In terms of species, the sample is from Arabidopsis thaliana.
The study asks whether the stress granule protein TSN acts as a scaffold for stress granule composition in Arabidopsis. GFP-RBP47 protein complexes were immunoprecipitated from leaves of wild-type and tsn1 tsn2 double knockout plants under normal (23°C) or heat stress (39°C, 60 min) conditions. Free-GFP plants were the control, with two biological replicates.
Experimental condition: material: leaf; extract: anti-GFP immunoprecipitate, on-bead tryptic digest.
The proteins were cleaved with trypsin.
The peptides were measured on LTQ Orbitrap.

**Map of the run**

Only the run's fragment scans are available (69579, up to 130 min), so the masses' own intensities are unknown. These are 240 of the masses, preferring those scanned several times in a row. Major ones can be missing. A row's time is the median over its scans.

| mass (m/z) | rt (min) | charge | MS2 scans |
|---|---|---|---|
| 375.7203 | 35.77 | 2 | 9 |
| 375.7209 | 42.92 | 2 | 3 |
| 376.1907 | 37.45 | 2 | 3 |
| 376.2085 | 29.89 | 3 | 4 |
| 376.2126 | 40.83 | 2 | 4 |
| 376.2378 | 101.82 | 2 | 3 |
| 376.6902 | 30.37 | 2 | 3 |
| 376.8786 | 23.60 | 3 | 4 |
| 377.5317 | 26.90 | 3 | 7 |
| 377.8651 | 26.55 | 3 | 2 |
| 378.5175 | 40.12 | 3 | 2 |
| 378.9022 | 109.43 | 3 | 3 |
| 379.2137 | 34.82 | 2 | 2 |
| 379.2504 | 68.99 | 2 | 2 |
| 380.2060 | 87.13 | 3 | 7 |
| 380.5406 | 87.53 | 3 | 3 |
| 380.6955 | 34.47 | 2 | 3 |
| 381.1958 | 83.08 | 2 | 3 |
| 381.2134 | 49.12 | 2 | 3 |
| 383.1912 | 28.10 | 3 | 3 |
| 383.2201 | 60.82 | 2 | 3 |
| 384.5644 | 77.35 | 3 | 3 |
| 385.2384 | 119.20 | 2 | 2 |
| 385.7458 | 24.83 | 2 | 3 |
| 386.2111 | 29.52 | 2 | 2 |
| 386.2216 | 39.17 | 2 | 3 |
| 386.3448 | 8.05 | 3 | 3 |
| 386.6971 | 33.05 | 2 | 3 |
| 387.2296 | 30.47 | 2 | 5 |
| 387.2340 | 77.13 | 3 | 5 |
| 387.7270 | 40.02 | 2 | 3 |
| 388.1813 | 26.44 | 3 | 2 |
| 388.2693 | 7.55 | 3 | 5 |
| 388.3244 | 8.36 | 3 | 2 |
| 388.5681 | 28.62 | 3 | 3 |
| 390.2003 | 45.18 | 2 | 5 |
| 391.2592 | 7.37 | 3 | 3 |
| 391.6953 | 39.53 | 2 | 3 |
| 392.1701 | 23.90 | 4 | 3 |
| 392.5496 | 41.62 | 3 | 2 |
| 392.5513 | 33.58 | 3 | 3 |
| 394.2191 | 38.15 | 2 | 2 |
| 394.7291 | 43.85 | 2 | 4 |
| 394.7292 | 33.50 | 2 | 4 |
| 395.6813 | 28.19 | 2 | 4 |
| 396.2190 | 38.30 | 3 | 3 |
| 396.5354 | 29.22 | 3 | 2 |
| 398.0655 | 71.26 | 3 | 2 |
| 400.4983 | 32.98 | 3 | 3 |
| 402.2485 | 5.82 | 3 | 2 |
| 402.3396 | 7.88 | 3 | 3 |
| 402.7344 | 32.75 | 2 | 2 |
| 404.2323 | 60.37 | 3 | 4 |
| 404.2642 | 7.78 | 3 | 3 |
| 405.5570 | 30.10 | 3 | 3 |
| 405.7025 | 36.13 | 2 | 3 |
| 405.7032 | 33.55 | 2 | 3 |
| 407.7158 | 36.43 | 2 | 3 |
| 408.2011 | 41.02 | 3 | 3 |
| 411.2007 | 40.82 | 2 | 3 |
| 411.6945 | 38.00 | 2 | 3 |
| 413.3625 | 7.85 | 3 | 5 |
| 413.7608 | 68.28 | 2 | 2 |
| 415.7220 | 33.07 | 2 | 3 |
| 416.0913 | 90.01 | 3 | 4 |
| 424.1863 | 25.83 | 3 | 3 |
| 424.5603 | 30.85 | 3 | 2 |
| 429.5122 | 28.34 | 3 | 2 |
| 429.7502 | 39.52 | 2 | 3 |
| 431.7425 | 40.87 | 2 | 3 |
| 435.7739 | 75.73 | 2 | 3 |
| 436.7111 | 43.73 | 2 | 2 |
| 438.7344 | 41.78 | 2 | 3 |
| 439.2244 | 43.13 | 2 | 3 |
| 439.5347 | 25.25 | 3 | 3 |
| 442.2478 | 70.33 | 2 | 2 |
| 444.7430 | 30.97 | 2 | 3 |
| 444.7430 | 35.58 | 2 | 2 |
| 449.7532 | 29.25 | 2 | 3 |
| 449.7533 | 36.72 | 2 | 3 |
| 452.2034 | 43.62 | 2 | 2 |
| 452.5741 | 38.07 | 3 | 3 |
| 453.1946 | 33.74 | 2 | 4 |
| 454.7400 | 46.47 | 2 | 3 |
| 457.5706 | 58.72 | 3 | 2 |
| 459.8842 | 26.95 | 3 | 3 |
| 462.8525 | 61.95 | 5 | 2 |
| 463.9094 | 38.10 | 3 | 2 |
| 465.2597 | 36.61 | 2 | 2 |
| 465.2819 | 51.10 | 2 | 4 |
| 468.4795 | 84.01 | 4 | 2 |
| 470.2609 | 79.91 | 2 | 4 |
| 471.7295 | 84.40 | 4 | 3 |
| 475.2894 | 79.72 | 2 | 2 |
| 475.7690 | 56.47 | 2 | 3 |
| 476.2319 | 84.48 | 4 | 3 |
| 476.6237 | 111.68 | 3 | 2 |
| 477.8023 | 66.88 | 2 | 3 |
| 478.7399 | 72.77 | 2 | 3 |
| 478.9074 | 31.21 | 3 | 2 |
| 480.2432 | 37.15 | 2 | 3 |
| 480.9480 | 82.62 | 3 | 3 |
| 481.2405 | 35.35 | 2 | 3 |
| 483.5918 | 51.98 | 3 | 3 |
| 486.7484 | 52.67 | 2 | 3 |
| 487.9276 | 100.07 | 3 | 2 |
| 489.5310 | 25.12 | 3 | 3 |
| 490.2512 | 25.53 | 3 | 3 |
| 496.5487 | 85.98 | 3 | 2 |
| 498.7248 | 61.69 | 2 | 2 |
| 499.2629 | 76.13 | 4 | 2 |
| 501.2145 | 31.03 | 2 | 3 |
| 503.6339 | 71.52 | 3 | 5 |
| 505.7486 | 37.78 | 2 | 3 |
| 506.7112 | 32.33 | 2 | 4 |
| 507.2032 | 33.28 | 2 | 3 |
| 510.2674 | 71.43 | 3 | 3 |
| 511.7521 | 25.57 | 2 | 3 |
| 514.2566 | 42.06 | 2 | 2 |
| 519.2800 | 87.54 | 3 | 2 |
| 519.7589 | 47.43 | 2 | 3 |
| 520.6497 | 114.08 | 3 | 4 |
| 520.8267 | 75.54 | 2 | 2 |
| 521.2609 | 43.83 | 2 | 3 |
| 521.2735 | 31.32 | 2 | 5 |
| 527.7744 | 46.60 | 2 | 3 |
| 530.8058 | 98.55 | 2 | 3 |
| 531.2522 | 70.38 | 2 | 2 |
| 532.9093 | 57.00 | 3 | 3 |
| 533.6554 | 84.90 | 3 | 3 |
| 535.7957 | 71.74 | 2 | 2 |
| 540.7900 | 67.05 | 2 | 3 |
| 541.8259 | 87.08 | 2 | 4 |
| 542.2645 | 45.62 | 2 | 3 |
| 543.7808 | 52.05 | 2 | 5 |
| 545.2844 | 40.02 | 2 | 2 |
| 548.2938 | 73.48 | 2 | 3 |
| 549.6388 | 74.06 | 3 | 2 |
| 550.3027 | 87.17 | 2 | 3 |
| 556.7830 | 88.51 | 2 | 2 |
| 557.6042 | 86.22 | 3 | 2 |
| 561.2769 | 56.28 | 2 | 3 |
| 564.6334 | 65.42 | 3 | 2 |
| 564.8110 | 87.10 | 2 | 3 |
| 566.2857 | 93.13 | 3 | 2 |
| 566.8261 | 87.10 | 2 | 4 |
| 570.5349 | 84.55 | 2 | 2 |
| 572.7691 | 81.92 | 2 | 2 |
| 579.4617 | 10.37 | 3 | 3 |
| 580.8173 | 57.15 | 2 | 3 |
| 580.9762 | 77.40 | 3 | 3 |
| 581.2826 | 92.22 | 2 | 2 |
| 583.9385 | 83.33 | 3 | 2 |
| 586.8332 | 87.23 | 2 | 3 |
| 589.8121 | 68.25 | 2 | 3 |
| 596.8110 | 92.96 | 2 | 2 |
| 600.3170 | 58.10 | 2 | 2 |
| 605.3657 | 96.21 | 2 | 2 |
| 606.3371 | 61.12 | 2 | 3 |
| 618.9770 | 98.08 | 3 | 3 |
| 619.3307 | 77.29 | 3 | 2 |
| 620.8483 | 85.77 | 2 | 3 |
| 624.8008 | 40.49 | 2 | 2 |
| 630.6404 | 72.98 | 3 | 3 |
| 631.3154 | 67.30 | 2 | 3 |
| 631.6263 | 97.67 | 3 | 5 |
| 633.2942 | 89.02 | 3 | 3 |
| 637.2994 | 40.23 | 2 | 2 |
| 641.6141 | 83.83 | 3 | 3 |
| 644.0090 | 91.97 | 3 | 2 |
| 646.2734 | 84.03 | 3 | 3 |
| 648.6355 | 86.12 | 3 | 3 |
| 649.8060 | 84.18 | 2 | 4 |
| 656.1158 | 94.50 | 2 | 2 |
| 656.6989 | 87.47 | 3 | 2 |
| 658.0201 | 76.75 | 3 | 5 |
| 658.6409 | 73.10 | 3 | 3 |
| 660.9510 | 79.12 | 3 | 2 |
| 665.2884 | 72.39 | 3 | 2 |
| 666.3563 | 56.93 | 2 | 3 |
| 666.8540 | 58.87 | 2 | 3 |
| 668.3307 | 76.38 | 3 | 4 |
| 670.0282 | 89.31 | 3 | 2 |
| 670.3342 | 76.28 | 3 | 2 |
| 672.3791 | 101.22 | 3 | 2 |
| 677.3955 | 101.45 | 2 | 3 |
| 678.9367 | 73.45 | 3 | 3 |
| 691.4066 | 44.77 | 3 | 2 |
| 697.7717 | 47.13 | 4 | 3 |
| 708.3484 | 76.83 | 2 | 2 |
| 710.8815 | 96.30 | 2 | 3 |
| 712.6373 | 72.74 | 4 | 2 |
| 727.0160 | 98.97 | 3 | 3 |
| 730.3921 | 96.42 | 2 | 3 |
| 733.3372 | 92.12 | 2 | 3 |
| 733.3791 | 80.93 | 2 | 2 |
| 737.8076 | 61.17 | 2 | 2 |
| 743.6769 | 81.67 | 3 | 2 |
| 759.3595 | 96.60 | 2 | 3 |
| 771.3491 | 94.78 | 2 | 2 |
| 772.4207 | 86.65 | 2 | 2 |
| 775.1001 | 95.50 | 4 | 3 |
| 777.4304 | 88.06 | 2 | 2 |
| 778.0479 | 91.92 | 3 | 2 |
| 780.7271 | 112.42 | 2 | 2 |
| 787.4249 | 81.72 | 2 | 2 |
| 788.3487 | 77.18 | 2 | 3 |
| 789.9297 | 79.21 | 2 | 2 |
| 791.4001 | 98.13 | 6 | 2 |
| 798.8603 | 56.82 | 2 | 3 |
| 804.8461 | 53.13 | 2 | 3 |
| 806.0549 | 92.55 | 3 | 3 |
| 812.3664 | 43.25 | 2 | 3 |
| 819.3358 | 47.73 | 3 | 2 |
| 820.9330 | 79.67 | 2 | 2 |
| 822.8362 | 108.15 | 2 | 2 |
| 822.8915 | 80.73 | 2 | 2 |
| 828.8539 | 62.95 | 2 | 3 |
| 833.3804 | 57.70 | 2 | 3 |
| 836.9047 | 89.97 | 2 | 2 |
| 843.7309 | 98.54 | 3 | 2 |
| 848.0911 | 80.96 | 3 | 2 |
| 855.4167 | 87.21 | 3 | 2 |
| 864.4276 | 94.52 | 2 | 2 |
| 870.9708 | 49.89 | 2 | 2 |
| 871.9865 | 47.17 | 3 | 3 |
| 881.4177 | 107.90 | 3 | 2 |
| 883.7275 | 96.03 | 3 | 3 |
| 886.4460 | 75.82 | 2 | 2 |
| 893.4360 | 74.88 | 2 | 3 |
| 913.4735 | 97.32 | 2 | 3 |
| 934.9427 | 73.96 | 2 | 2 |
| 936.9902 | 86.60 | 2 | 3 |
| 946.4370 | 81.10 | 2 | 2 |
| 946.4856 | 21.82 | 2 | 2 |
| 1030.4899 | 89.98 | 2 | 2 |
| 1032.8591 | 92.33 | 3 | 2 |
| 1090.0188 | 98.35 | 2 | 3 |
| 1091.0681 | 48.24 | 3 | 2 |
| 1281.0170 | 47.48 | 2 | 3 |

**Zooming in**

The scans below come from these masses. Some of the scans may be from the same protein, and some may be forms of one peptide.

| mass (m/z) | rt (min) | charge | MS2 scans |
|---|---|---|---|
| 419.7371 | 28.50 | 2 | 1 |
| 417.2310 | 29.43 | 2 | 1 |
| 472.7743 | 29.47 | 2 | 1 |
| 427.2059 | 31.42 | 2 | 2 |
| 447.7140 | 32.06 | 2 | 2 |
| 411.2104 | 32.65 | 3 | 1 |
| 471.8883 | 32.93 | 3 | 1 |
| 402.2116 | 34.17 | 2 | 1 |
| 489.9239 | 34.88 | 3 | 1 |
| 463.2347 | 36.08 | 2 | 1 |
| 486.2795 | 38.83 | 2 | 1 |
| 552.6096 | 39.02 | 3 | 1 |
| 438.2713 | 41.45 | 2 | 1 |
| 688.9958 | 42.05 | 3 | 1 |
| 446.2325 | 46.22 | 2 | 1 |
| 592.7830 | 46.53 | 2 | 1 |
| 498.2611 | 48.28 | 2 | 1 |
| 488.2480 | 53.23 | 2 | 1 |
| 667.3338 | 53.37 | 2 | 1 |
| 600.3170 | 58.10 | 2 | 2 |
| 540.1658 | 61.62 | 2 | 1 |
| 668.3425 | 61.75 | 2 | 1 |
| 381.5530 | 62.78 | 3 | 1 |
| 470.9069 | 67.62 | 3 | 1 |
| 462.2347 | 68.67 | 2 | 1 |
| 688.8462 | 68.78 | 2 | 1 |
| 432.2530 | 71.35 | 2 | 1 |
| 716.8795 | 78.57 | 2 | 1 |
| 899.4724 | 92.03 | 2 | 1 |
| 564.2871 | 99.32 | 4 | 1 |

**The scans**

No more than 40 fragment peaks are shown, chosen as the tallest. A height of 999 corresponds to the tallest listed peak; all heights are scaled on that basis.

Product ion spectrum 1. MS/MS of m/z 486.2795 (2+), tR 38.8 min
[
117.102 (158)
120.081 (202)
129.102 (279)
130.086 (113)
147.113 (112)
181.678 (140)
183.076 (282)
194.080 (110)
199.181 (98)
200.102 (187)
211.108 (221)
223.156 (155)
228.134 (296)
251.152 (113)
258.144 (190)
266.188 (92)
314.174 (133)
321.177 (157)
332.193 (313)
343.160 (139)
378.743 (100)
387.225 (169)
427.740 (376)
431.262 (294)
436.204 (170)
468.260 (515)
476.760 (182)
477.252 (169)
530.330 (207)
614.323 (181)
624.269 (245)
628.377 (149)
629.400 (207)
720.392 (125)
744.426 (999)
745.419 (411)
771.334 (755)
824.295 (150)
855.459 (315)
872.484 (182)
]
First choice: VQDVVVGQK (firm)
What each peak is: {"y7": 744.426, "y8-H2O²⁺": 427.740, "y8-NH3": 855.459, "y3": 332.193, "b2": 228.134, "y4": 431.262, "y1-H2O": 129.102, "b2-NH3": 211.108, "y5": 530.330, "y6": 629.400, "y2-NH3": 258.144, "y8": 872.484, "b3": 343.160, "DVV internal": 314.174, "y1-NH3": 130.086, "y1": 147.113}

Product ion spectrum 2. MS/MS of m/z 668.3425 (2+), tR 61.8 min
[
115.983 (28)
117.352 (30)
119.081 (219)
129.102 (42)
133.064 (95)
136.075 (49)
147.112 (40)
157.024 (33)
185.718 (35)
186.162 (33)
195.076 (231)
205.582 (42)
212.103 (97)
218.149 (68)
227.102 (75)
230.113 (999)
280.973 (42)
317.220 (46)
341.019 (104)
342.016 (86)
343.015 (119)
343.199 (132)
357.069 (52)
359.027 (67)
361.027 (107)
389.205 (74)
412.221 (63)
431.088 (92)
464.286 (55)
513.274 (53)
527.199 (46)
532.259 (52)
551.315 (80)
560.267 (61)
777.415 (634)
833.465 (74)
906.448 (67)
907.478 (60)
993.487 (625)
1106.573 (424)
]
First choice: TQISEPESFVAK (firm)
What each peak is: {"b2": 230.113, "y7": 777.415, "y9": 993.487, "y10": 1106.573, "b3": 343.199, "b2-H2O": 212.103, "y5": 551.315, "EP internal": 227.102, "y7²⁺": 389.205, "y2": 218.149, "y8": 906.448, "b4-H2O": 412.221, "PESFV internal": 560.267, "y4": 464.286, "y3": 317.220, "y1-H2O": 129.102, "y1": 147.112}

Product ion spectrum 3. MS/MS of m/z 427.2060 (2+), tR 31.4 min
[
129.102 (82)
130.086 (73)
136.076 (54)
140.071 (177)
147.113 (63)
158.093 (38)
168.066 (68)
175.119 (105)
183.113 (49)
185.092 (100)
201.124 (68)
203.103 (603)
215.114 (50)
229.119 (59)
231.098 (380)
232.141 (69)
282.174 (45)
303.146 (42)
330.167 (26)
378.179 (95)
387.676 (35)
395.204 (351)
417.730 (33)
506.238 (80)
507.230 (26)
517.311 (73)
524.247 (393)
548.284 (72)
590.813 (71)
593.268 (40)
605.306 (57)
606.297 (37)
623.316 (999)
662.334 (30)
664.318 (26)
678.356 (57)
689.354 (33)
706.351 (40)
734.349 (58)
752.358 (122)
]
First choice: TEVEYGR (firm)
What each peak is: {"y5": 623.316, "a2": 203.103, "y4": 524.247, "b2": 231.098, "y3": 395.204, "y6": 752.358, "y1": 175.119, "y3-NH3": 378.179, "y4-H2O": 506.238, "y2": 232.141, "EV-CO internal": 201.124, "EV internal": 229.119, "y6-H2O": 734.349, "y5-H2O": 605.306, "immonium Y": 136.076, "y2-NH3": 215.114, "y1-NH3": 158.093, "b3": 330.167}

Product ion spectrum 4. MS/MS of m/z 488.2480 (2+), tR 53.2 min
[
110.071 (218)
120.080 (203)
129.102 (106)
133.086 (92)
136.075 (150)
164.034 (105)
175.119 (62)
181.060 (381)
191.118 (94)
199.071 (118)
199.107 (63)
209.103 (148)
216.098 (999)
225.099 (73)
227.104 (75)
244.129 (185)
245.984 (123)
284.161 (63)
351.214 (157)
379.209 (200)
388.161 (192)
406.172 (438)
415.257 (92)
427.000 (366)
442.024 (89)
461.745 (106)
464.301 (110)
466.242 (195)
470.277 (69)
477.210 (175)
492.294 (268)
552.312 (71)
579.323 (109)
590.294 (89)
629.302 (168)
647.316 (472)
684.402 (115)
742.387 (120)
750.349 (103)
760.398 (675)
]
First choice: SQLGLAHSY (firm)
What each peak is: {"b2": 216.098, "y7": 760.398, "y6": 647.316, "y3": 406.172, "immonium H": 110.071, "GLAH internal": 379.209, "y3-H2O": 388.161, "y4": 477.210, "y6-H2O": 629.302, "immonium Y": 136.075, "AH internal": 209.103, "y7-H2O": 742.387, "b2-NH3": 199.071, "y5": 590.294, "HS internal": 225.099, "b6-H2O": 552.312}

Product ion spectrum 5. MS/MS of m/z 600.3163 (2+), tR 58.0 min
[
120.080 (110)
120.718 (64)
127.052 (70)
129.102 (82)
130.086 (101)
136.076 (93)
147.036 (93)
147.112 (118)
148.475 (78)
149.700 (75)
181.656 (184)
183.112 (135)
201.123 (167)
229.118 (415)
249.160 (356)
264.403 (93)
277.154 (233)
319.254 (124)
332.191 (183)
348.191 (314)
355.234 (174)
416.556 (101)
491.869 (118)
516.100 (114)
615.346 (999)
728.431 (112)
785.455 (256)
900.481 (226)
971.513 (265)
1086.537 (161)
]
First choice: IDADGLPSVGQK (firm)
What each peak is: {"y6": 615.346, "b2": 229.118, "y10": 971.513, "y8": 785.455, "y9": 900.481, "y3": 332.191, "a2": 201.123, "y11": 1086.537, "y1": 147.112, "y7": 728.431, "y1-NH3": 130.086, "y1-H2O": 129.102}

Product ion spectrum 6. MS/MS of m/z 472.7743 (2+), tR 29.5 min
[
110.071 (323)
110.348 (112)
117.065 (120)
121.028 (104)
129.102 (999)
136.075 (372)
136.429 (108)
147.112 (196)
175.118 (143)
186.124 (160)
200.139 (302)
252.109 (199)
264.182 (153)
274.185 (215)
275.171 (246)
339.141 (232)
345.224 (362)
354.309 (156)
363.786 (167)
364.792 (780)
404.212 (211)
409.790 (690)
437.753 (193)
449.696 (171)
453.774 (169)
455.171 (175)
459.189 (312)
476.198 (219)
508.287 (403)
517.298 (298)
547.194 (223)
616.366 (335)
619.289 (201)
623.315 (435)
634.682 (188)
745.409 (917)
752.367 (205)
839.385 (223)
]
First choice: AKEVIEAGK (good)
What each peak is: {"y1-H2O": 129.102, "y7": 745.409, "y6": 616.366, "b2": 200.139, "y5": 517.298, "y3": 275.171, "y4": 404.212, "y1": 147.112, "y2-H2O": 186.124}
Probable second peptide in the scan: SGGHHTSEDYAVR, charge 3, m/z 472.55; its peaks: y1 175.118, y2 274.185, b4 339.141, y3 345.224, b5 476.198, y4 508.287, y5 623.315, y7 839.385

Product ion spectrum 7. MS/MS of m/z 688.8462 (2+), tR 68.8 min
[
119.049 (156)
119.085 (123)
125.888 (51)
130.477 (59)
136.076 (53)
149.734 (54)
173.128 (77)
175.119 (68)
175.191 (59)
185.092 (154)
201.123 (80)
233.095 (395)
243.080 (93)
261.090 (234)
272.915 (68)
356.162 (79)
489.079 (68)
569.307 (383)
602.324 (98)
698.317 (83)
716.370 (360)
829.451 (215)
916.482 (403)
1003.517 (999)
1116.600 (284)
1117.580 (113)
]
First choice: EMISSLNNEIAR (firm)
What each peak is: {"y9": 1003.517, "y8": 916.482, "a2": 233.095, "y6": 716.370, "y10": 1116.600, "b2": 261.090, "y7": 829.451, "y5": 602.324, "b2-H2O": 243.080, "IS internal": 201.123, "b3-H2O": 356.162, "IS-CO internal": 173.128, "y1": 175.119}

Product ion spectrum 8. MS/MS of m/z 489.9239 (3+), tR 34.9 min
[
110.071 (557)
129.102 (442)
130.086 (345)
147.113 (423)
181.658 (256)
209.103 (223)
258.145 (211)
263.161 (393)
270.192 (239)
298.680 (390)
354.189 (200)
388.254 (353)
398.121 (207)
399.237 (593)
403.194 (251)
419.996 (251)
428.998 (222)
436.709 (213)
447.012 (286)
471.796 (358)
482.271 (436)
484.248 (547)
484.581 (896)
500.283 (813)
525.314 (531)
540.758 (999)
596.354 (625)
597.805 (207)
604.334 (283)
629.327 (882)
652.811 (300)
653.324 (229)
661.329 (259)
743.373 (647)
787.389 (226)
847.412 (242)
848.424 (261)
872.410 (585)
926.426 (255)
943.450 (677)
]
First choice: RLETENEAHIQK (firm)
What each peak is: {"b9²⁺": 540.758, "parent-NH3³⁺ 13C": 484.581, "b5": 629.327, "b4": 500.283, "b8": 943.450, "b6": 743.373, "y5": 596.354, "b3": 399.237, "b7": 872.410, "immonium H": 110.071, "parent-NH3³⁺": 484.248, "y4": 525.314, "y1-H2O": 129.102, "b4-H2O": 482.271, "y1": 147.113, "y4²⁺": 263.161, "y5²⁺": 298.680, "y3": 388.254, "y1-NH3": 130.086, "b11-NH3²⁺": 652.811, "b11²⁺": 661.329, "b8-NH3": 926.426, "b2": 270.192, "AH internal": 209.103, "b7²⁺": 436.709, "y2-NH3": 258.145}

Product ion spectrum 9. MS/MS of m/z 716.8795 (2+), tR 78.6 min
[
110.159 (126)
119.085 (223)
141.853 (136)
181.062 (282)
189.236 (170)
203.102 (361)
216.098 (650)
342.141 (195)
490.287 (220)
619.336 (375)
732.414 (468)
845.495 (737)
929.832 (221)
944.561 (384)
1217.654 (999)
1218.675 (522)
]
First choice: SQGSEVLLEETIK (firm)
What each peak is: {"y11": 1217.654, "y7": 845.495, "b2": 216.098, "y6": 732.414, "y8": 944.561, "y5": 619.336, "y4": 490.287, "b4-H2O": 342.141}

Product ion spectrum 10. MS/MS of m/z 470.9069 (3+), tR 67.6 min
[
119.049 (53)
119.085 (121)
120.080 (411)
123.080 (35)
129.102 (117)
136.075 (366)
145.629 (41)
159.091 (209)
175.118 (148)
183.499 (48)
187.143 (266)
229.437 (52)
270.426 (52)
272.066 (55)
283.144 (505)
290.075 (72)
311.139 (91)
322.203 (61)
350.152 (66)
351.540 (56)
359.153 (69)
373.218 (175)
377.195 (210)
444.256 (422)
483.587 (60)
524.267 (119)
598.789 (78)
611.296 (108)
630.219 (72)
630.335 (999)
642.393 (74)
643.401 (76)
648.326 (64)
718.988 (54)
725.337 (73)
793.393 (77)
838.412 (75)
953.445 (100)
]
First choice: TLDKDINSFAMR (firm)
What each peak is: {"immonium F": 120.080, "a2": 187.143, "y3": 377.195, "y1": 175.118, "y4": 524.267, "y5": 611.296, "y8": 953.445, "y10²⁺": 598.789, "y7": 838.412, "y6": 725.337, "DKD internal": 359.153, "FAM internal": 350.152}

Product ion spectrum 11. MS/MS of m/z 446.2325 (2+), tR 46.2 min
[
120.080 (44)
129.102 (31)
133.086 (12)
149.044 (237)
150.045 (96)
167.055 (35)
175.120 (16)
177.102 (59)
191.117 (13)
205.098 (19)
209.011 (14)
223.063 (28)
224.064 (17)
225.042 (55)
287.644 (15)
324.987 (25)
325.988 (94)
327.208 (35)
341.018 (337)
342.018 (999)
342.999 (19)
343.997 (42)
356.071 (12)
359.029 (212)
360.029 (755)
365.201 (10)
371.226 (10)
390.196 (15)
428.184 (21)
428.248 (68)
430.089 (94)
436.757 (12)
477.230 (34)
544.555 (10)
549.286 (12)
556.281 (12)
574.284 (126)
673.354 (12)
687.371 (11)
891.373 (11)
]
First choice: GFIPSNEK (good)
What each peak is: {"y5": 574.284, "a2": 177.102, "immonium F": 120.080, "y4": 477.230, "y1-H2O": 129.102, "b2": 205.098, "y5²⁺": 287.644, "y3": 390.196, "y5-H2O": 556.281, "y6": 687.371}

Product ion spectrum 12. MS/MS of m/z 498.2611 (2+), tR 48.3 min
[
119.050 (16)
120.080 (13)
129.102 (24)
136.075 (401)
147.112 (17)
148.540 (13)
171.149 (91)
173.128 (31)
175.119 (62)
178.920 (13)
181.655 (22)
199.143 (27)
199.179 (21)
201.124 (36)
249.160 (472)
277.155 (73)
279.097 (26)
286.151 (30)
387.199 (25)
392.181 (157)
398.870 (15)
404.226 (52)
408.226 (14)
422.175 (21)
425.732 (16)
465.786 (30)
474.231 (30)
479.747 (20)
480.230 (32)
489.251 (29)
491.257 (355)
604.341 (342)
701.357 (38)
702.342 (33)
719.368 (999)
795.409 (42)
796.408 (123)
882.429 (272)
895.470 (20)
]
First choice: LYDISTQR (firm)
What each peak is: {"y6": 719.368, "a2": 249.160, "immonium Y": 136.075, "y4": 491.257, "y5": 604.341, "y7": 882.429, "b3": 392.181, "b2": 277.155, "y1": 175.119, "y3": 404.226, "y6-H2O": 701.357, "IS internal": 201.124, "y6-NH3": 702.342, "IS-CO internal": 173.128, "y4-NH3": 474.231, "y2-NH3": 286.151, "parent-H2O²⁺": 489.251, "YD internal": 279.097, "y3-NH3": 387.199}

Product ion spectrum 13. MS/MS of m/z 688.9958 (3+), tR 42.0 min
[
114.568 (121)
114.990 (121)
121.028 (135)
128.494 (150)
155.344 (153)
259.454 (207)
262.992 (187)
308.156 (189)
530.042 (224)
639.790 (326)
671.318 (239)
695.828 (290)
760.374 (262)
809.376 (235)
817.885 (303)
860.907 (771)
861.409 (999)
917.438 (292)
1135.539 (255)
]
First choice: ETISNLQVQHENHDSNAK with an M+1 precursor (good)
What each peak is: {"y15²⁺ 13C": 861.409, "y15²⁺": 860.907, "y11²⁺": 639.790, "y16²⁺": 917.438, "y13²⁺": 760.374, "y6": 671.318}

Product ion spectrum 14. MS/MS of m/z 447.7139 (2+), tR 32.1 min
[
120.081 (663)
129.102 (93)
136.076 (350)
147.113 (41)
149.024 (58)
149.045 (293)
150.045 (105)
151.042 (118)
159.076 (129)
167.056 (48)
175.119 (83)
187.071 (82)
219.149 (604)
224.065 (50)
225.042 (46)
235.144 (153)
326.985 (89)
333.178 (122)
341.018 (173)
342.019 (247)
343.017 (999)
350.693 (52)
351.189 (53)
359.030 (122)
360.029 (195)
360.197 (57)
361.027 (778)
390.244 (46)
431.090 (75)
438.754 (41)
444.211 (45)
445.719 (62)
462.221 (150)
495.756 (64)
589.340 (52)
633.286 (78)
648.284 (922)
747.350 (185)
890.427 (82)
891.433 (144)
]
First choice: FVGEEGEK (firm)
What each peak is: {"y6": 648.284, "immonium F": 120.081, "a2": 219.149, "y7": 747.350, "y4": 462.221, "y3": 333.178, "y1-H2O": 129.102, "y4-H2O": 444.211, "y1": 147.113}

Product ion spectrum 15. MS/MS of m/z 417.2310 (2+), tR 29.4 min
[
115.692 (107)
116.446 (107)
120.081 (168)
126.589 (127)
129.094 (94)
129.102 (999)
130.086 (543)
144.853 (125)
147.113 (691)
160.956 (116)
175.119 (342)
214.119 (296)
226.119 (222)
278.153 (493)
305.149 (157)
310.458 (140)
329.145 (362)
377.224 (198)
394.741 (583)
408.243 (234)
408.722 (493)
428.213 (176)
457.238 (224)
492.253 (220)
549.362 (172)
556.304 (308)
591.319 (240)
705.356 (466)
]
First choice: KNVDVMK (firm)
What each peak is: {"y1-H2O": 129.102, "y1": 147.113, "y1-NH3": 130.086, "y2": 278.153, "parent-NH3²⁺": 408.722, "y6": 705.356, "NVD internal": 329.145, "b5": 556.304, "NV internal": 214.119, "y5": 591.319, "b4": 457.238, "b2-NH3": 226.119, "y4": 492.253, "y3": 377.224, "NVDV internal": 428.213}

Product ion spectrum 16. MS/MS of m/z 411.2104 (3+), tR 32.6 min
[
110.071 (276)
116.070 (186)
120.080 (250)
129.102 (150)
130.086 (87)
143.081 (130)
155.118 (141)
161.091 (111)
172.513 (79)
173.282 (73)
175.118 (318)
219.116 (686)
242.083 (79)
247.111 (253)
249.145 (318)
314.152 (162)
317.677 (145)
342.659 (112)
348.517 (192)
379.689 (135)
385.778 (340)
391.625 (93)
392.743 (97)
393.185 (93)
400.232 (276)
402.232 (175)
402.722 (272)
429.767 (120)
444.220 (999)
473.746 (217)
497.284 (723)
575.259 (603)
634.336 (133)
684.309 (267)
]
First choice: STPGSPAHPPGAR (good)
What each peak is: {"y5": 497.284, "y5²⁺": 249.145, "y1": 175.118, "immonium H": 110.071, "y4": 400.232, "y10²⁺": 473.746, "y11³⁺": 348.517, "y6²⁺": 317.677, "y6": 634.336, "a2": 161.091, "SPAH internal": 393.185}

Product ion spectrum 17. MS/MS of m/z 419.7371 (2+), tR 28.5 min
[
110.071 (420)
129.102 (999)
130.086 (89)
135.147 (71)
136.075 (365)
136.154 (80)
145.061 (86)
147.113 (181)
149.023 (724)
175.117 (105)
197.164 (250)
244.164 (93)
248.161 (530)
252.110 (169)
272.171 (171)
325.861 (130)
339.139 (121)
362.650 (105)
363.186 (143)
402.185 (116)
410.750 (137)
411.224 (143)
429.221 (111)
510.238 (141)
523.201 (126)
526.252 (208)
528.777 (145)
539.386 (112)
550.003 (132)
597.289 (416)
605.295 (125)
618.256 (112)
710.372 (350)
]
First choice: KIAYDTK (firm)
What each peak is: {"y1-H2O": 129.102, "y2": 248.161, "y5": 597.289, "immonium Y": 136.075, "y6": 710.372, "y4": 526.252, "y1": 147.113, "parent-NH3²⁺": 411.224, "y3": 363.186, "y1-NH3": 130.086}

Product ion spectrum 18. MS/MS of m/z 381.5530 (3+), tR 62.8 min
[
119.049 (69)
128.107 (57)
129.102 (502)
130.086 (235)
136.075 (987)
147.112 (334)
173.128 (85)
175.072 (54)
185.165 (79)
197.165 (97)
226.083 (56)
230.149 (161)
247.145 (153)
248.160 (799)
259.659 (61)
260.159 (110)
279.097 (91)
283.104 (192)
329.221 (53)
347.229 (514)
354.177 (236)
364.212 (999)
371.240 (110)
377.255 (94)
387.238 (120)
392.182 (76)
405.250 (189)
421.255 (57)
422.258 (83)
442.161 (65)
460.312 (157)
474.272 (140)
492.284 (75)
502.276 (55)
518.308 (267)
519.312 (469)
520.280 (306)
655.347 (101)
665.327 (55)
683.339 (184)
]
First choice: KLYDYLVTK (firm)
What each peak is: {"immonium Y": 136.075, "y2": 248.160, "y3": 347.229, "y1-H2O": 129.102, "y1": 147.112, "b4": 520.280, "y1-NH3": 130.086, "b3": 405.250, "b5": 683.339, "y2-H2O": 230.149, "y4": 460.312, "b3-H2O": 387.238, "a5": 655.347, "a3": 377.255, "YD internal": 279.097, "LYD internal": 392.182, "a4": 492.284, "YDY internal": 442.161, "b5-H2O": 665.327, "y3-H2O": 329.221}

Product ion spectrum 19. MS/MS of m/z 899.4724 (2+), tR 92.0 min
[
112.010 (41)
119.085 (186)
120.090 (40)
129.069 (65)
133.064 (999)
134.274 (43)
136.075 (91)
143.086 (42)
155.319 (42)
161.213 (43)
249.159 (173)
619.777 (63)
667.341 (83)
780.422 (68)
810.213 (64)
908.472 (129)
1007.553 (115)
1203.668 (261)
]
First choice: LYGSSSPVVQLTASNFK (good)
What each peak is: {"y11": 1203.668, "a2": 249.159, "y8": 908.472, "y9": 1007.553, "immonium Y": 136.075, "y6": 667.341, "y7": 780.422}

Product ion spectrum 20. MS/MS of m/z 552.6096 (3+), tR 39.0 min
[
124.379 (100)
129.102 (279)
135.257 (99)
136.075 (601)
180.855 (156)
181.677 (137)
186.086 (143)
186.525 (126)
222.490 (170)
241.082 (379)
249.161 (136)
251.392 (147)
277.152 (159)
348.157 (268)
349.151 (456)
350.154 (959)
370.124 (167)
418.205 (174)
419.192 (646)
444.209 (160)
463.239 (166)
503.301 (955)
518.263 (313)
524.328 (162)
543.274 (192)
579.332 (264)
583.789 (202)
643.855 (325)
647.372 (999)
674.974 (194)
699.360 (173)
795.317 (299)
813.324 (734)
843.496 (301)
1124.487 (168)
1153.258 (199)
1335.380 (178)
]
First choice: [-17.0265]-QEEEGKEPVDASVKK (good)
What each peak is: {"y6": 647.372, "b7": 813.324, "b2": 241.082, "y12²⁺": 643.855, "y8": 843.496, "b7-H2O": 795.317, "y1-H2O": 129.102, "y11²⁺": 579.332, "y13-H2O²⁺": 699.360, "b10": 1124.487, "b3": 370.124, "EEGK internal": 444.209}

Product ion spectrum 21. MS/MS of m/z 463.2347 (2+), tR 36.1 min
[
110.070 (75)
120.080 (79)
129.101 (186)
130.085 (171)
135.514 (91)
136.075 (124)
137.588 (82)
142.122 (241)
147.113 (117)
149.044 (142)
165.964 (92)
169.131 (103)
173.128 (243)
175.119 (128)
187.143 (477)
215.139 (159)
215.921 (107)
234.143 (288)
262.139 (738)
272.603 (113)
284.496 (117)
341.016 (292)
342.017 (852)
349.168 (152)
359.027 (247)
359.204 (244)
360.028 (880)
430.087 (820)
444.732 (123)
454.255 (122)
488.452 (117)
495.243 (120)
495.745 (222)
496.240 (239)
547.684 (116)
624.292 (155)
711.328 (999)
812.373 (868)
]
First choice: ITSQFDSK (firm)
What each peak is: {"y6": 711.328, "y7": 812.373, "a2": 187.143, "y2": 234.143, "y4": 496.240, "y1-H2O": 129.101, "y1-NH3": 130.085, "b2": 215.139, "y5": 624.292, "y3": 349.168, "y1": 147.113, "immonium F": 120.080}

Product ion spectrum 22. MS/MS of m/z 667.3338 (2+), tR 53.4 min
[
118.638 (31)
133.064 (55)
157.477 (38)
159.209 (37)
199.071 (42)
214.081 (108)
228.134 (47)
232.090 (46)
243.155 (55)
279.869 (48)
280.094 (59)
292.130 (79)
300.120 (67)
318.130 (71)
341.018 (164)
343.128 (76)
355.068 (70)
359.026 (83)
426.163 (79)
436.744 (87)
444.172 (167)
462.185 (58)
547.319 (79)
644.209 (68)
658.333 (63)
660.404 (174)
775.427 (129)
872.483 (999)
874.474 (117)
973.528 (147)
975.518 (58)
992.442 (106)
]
First choice: SGSETPDLTVATR (firm)
What each peak is: {"y8": 872.483, "y6": 660.404, "b5-H2O": 444.172, "y9": 973.528, "y7": 775.427, "b3-H2O": 214.081, "y8²⁺": 436.744, "y5": 547.319, "b4-H2O": 343.128, "SET internal": 318.130, "SET-H2O internal": 300.120, "parent-H2O²⁺": 658.333, "b5": 462.185, "b3": 232.090}

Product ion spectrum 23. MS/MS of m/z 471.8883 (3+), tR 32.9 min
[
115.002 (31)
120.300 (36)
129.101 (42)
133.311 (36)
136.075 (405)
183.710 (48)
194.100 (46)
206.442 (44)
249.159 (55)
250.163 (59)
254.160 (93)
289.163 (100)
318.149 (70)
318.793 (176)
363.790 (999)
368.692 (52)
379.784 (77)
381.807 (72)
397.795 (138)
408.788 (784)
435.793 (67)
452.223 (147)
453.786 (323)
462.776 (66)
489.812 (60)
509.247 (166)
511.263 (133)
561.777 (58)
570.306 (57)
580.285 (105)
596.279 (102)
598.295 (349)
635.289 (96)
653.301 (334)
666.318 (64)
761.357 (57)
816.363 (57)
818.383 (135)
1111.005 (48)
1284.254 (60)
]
First choice: RPEQSYGSGYGGR (firm)
What each peak is: {"immonium Y": 136.075, "b5": 598.295, "y7": 653.301, "y5": 509.247, "y4": 452.223, "b7": 818.383, "b4": 511.263, "b5-H2O": 580.285, "y6": 596.279, "y3": 289.163, "y7-H2O": 635.289, "b2": 254.160, "y7-H2O²⁺": 318.149, "y8": 816.363, "b6": 761.357}

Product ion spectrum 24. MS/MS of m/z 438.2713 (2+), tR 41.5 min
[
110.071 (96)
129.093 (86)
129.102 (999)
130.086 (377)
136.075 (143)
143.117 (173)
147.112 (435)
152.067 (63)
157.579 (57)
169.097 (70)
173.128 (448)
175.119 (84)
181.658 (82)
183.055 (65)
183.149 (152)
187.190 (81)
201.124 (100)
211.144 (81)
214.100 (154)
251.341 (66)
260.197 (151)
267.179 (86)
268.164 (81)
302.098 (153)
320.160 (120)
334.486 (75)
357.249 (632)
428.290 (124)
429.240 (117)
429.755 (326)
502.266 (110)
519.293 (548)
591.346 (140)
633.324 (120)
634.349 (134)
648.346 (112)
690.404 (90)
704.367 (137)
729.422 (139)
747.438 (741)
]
First choice: KGVYAPLK (firm)
What each peak is: {"y1-H2O": 129.102, "y7": 747.438, "y3": 357.249, "b5": 519.293, "y1": 147.112, "y1-NH3": 130.086, "parent-NH3²⁺": 429.755, "PL-CO internal": 183.149, "y2": 260.197, "immonium Y": 136.075, "y5": 591.346, "b7": 729.422, "y4": 428.290, "GVY internal": 320.160, "b5-NH3": 502.266, "b3-H2O": 267.179, "b3-NH3": 268.164, "PL internal": 211.144, "b2-NH3": 169.097}

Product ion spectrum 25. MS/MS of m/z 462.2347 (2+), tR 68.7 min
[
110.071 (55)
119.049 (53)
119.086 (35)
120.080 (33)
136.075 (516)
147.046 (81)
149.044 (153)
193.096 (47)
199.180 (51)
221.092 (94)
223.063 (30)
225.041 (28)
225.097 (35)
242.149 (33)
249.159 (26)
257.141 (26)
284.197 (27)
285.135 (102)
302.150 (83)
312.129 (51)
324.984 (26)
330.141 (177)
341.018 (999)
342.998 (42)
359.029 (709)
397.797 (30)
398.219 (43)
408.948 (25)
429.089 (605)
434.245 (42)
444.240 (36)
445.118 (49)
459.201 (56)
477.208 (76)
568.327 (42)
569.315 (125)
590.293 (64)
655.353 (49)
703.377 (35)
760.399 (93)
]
First choice: YGLIFHSS (firm)
What each peak is: {"immonium Y": 136.075, "y3": 330.141, "b2": 221.092, "y7": 760.399, "y4": 477.208, "y5": 590.293, "y4-H2O": 459.201, "immonium H": 110.071, "y3-H2O": 312.129, "a2": 193.096, "IFH internal": 398.219, "y6": 703.377, "immonium F": 120.080, "GLI internal": 284.197}

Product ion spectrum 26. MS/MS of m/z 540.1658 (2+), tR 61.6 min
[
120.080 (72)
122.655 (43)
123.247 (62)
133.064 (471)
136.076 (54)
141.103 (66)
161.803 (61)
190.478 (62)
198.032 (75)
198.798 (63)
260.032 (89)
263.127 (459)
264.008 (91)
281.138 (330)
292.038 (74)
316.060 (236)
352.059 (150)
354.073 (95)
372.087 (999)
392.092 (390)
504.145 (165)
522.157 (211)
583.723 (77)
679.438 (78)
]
First choice: unknown

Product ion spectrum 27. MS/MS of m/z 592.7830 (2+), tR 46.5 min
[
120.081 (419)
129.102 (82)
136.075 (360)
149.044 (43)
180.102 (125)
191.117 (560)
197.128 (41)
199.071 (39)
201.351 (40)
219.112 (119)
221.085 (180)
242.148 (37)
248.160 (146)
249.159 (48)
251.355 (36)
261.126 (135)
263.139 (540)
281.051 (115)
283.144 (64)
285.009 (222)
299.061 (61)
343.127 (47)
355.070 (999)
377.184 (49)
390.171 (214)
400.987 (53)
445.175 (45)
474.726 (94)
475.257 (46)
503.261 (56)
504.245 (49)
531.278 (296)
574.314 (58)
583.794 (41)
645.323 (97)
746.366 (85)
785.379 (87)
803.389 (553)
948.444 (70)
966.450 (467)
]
First choice: AFYGTNPADTK (firm)
What each peak is: {"a2": 191.117, "y8": 803.389, "y9": 966.450, "immonium F": 120.081, "immonium Y": 136.075, "y5": 531.278, "y2": 248.160, "b2": 219.112, "y6": 645.323, "y9-H2O²⁺": 474.726, "y8-H2O": 785.379, "y7": 746.366, "y1-H2O": 129.102, "y9-H2O": 948.444}

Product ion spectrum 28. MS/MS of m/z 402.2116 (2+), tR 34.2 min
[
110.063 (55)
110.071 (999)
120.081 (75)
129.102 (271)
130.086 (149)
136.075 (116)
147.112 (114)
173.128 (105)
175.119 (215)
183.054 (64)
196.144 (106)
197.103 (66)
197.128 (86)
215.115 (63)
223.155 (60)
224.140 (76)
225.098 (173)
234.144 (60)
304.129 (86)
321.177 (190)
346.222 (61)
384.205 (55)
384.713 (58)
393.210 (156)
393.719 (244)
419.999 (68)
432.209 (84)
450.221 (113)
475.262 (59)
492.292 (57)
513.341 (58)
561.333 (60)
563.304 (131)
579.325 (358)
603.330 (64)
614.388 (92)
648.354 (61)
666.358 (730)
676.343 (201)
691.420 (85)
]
First choice: HSSFIGR (good)
What each peak is: {"immonium H": 110.071, "y6": 666.358, "y5": 579.325, "y1": 175.119, "b2": 225.098, "parent-H2O²⁺": 393.210, "immonium F": 120.081, "a2": 197.103, "y2-NH3": 215.115, "y4-NH3": 475.262, "y4": 492.292}

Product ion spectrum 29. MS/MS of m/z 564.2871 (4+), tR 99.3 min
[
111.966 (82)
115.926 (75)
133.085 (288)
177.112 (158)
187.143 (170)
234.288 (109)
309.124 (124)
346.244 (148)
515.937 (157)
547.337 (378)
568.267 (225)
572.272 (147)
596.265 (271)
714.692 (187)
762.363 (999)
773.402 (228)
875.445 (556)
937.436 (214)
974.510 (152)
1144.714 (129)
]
First choice: LTEDHIPMLTEVLGDEDKAK (good)
What each peak is: {"y7": 762.363, "y8": 875.445, "b5": 596.265, "y14²⁺": 773.402, "b8": 937.436, "a2": 187.143, "y14³⁺": 515.937, "y9": 974.510, "y3": 346.244, "PMLTE internal": 572.272}

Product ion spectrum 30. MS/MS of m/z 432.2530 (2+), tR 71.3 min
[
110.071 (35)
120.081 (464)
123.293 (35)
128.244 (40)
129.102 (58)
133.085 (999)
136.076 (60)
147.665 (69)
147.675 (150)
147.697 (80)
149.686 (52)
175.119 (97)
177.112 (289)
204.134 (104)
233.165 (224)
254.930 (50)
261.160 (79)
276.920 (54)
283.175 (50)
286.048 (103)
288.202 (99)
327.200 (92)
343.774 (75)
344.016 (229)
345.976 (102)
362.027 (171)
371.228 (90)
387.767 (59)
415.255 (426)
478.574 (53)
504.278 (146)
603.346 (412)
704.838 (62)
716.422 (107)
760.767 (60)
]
First choice: FLVSELR (good)
What each peak is: {"immonium F": 120.081, "y5": 603.346, "a2": 233.165, "y4": 504.278, "y2": 288.202, "y1": 175.119, "b2": 261.160}

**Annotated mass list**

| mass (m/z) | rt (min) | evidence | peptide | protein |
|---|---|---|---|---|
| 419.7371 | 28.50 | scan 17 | KIAYDTK | RPP0B (or a close relative) |
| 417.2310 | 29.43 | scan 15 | KNVDVMK | Nucleolar protein 56 (A0A178WNA8) |
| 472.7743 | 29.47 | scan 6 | AKEVIEAGK | Nucleolar protein 56 (A0A178WNA8) |
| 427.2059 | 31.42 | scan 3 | TEVEYGR | At5g39570 |
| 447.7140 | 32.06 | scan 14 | FVGEEGEK | CYP74A |
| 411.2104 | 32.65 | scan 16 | STPGSPAHPPGAR | Phospholipase-like protein (PEARLI 4) family protein (A0A1P8B5D8) |
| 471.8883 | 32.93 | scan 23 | RPEQSYGSGYGGR | At5g39570 |
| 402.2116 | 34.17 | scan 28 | HSSFIGR | Nucleolar protein 56 (A0A178WNA8) |
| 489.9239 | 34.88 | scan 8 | RLETENEAHIQK | Mitochondrial ATP synthase D chain-related protein (Q682E1) |
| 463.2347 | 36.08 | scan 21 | ITSQFDSK | NRPA2 |
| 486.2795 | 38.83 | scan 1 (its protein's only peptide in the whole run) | VQDVVVGQK | hypothetical protein (A0A7G2E1R0) (rests on one peptide) |
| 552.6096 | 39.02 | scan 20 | [-17.0265]-QEEEGKEPVDASVKK | Nucleolar protein 56 (A0A178WNA8) |
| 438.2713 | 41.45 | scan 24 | KGVYAPLK | PDIL2-3 |
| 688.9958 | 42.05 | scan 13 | ETISNLQVQHENHDSNAK with an M+1 precursor | Mitochondrial ATP synthase D chain-related protein (Q682E1) |
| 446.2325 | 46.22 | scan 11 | GFIPSNEK | TIC214 |
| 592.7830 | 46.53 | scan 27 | AFYGTNPADTK | CYP74A |
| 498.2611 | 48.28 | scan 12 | LYDISTQR | Transducin/WD40 repeat-like superfamily protein (A0A1P8AW47) |
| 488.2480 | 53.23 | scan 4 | SQLGLAHSY | Nucleolar protein 56 (A0A178WNA8) |
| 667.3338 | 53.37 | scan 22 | SGSETPDLTVATR | CYP74A |
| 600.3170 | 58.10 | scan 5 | IDADGLPSVGQK | NRPA2 |
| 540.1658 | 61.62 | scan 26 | not assigned | - |
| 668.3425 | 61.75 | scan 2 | TQISEPESFVAK | ERD10 |
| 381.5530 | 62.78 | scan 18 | KLYDYLVTK | Nucleolar protein 56 (A0A178WNA8) |
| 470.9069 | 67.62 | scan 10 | TLDKDINSFAMR | Nucleolar protein 56 (A0A178WNA8) |
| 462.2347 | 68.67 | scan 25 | YGLIFHSS | Nucleolar protein 56 (A0A178WNA8) |
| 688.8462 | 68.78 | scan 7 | EMISSLNNEIAR | Mitochondrial ATP synthase D chain-related protein (Q682E1) |
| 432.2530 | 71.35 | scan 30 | FLVSELR | TIC214 |
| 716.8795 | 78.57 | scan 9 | SQGSEVLLEETIK | Mitochondrial ATP synthase D chain-related protein (Q682E1) |
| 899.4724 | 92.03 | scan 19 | LYGSSSPVVQLTASNFK | PDIL2-3 |
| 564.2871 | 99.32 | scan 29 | LTEDHIPMLTEVLGDEDKAK | Nucleolar protein 56 (A0A178WNA8) |

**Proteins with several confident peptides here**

- Scans 3 and 23: 2 peptides of Uncharacterized protein At5g39570 (At5g39570, Q9FKA5). These scans cover residues 132-151 of its 381 residues.
- Scans 4, 6, 10, 15, 18, 20, 25, 28 and 29: 9 peptides of Nucleolar protein 56 (At1g56110, A0A178WNA8). These scans cover residues 147-155, 180-191, 226-252, 283-291, 351-362, 419-425 and 433-447 of its 522 residues.
- Scans 5 and 21: 2 peptides of DNA-directed RNA polymerase I subunit 2 (NRPA2, F4I366). These scans cover residues 522-529 and 825-836 of its 1178 residues.
- Scans 7, 8, 9 and 13: 4 peptides of Mitochondrial ATP synthase D chain-related protein (At2g38580, Q682E1). These scans cover residues 77-89, 111-122, 275-286 and 310-327 of its 482 residues.
- Scans 11 and 30: 2 peptides of Protein TIC 214 (TIC214, P56785). These scans cover residues 215-221 and 1462-1469 of its 1786 residues.
- Scans 14, 22 and 27: 3 peptides of Allene oxide synthase, chloroplastic (CYP74A, Q96242). These scans cover residues 34-46, 224-234 and 441-448 of its 518 residues.
- Scans 19 and 24: 2 peptides of Protein disulfide-isomerase 2-3 (PDIL2-3, O48773). These scans cover residues 25-41 and 365-372 of its 440 residues.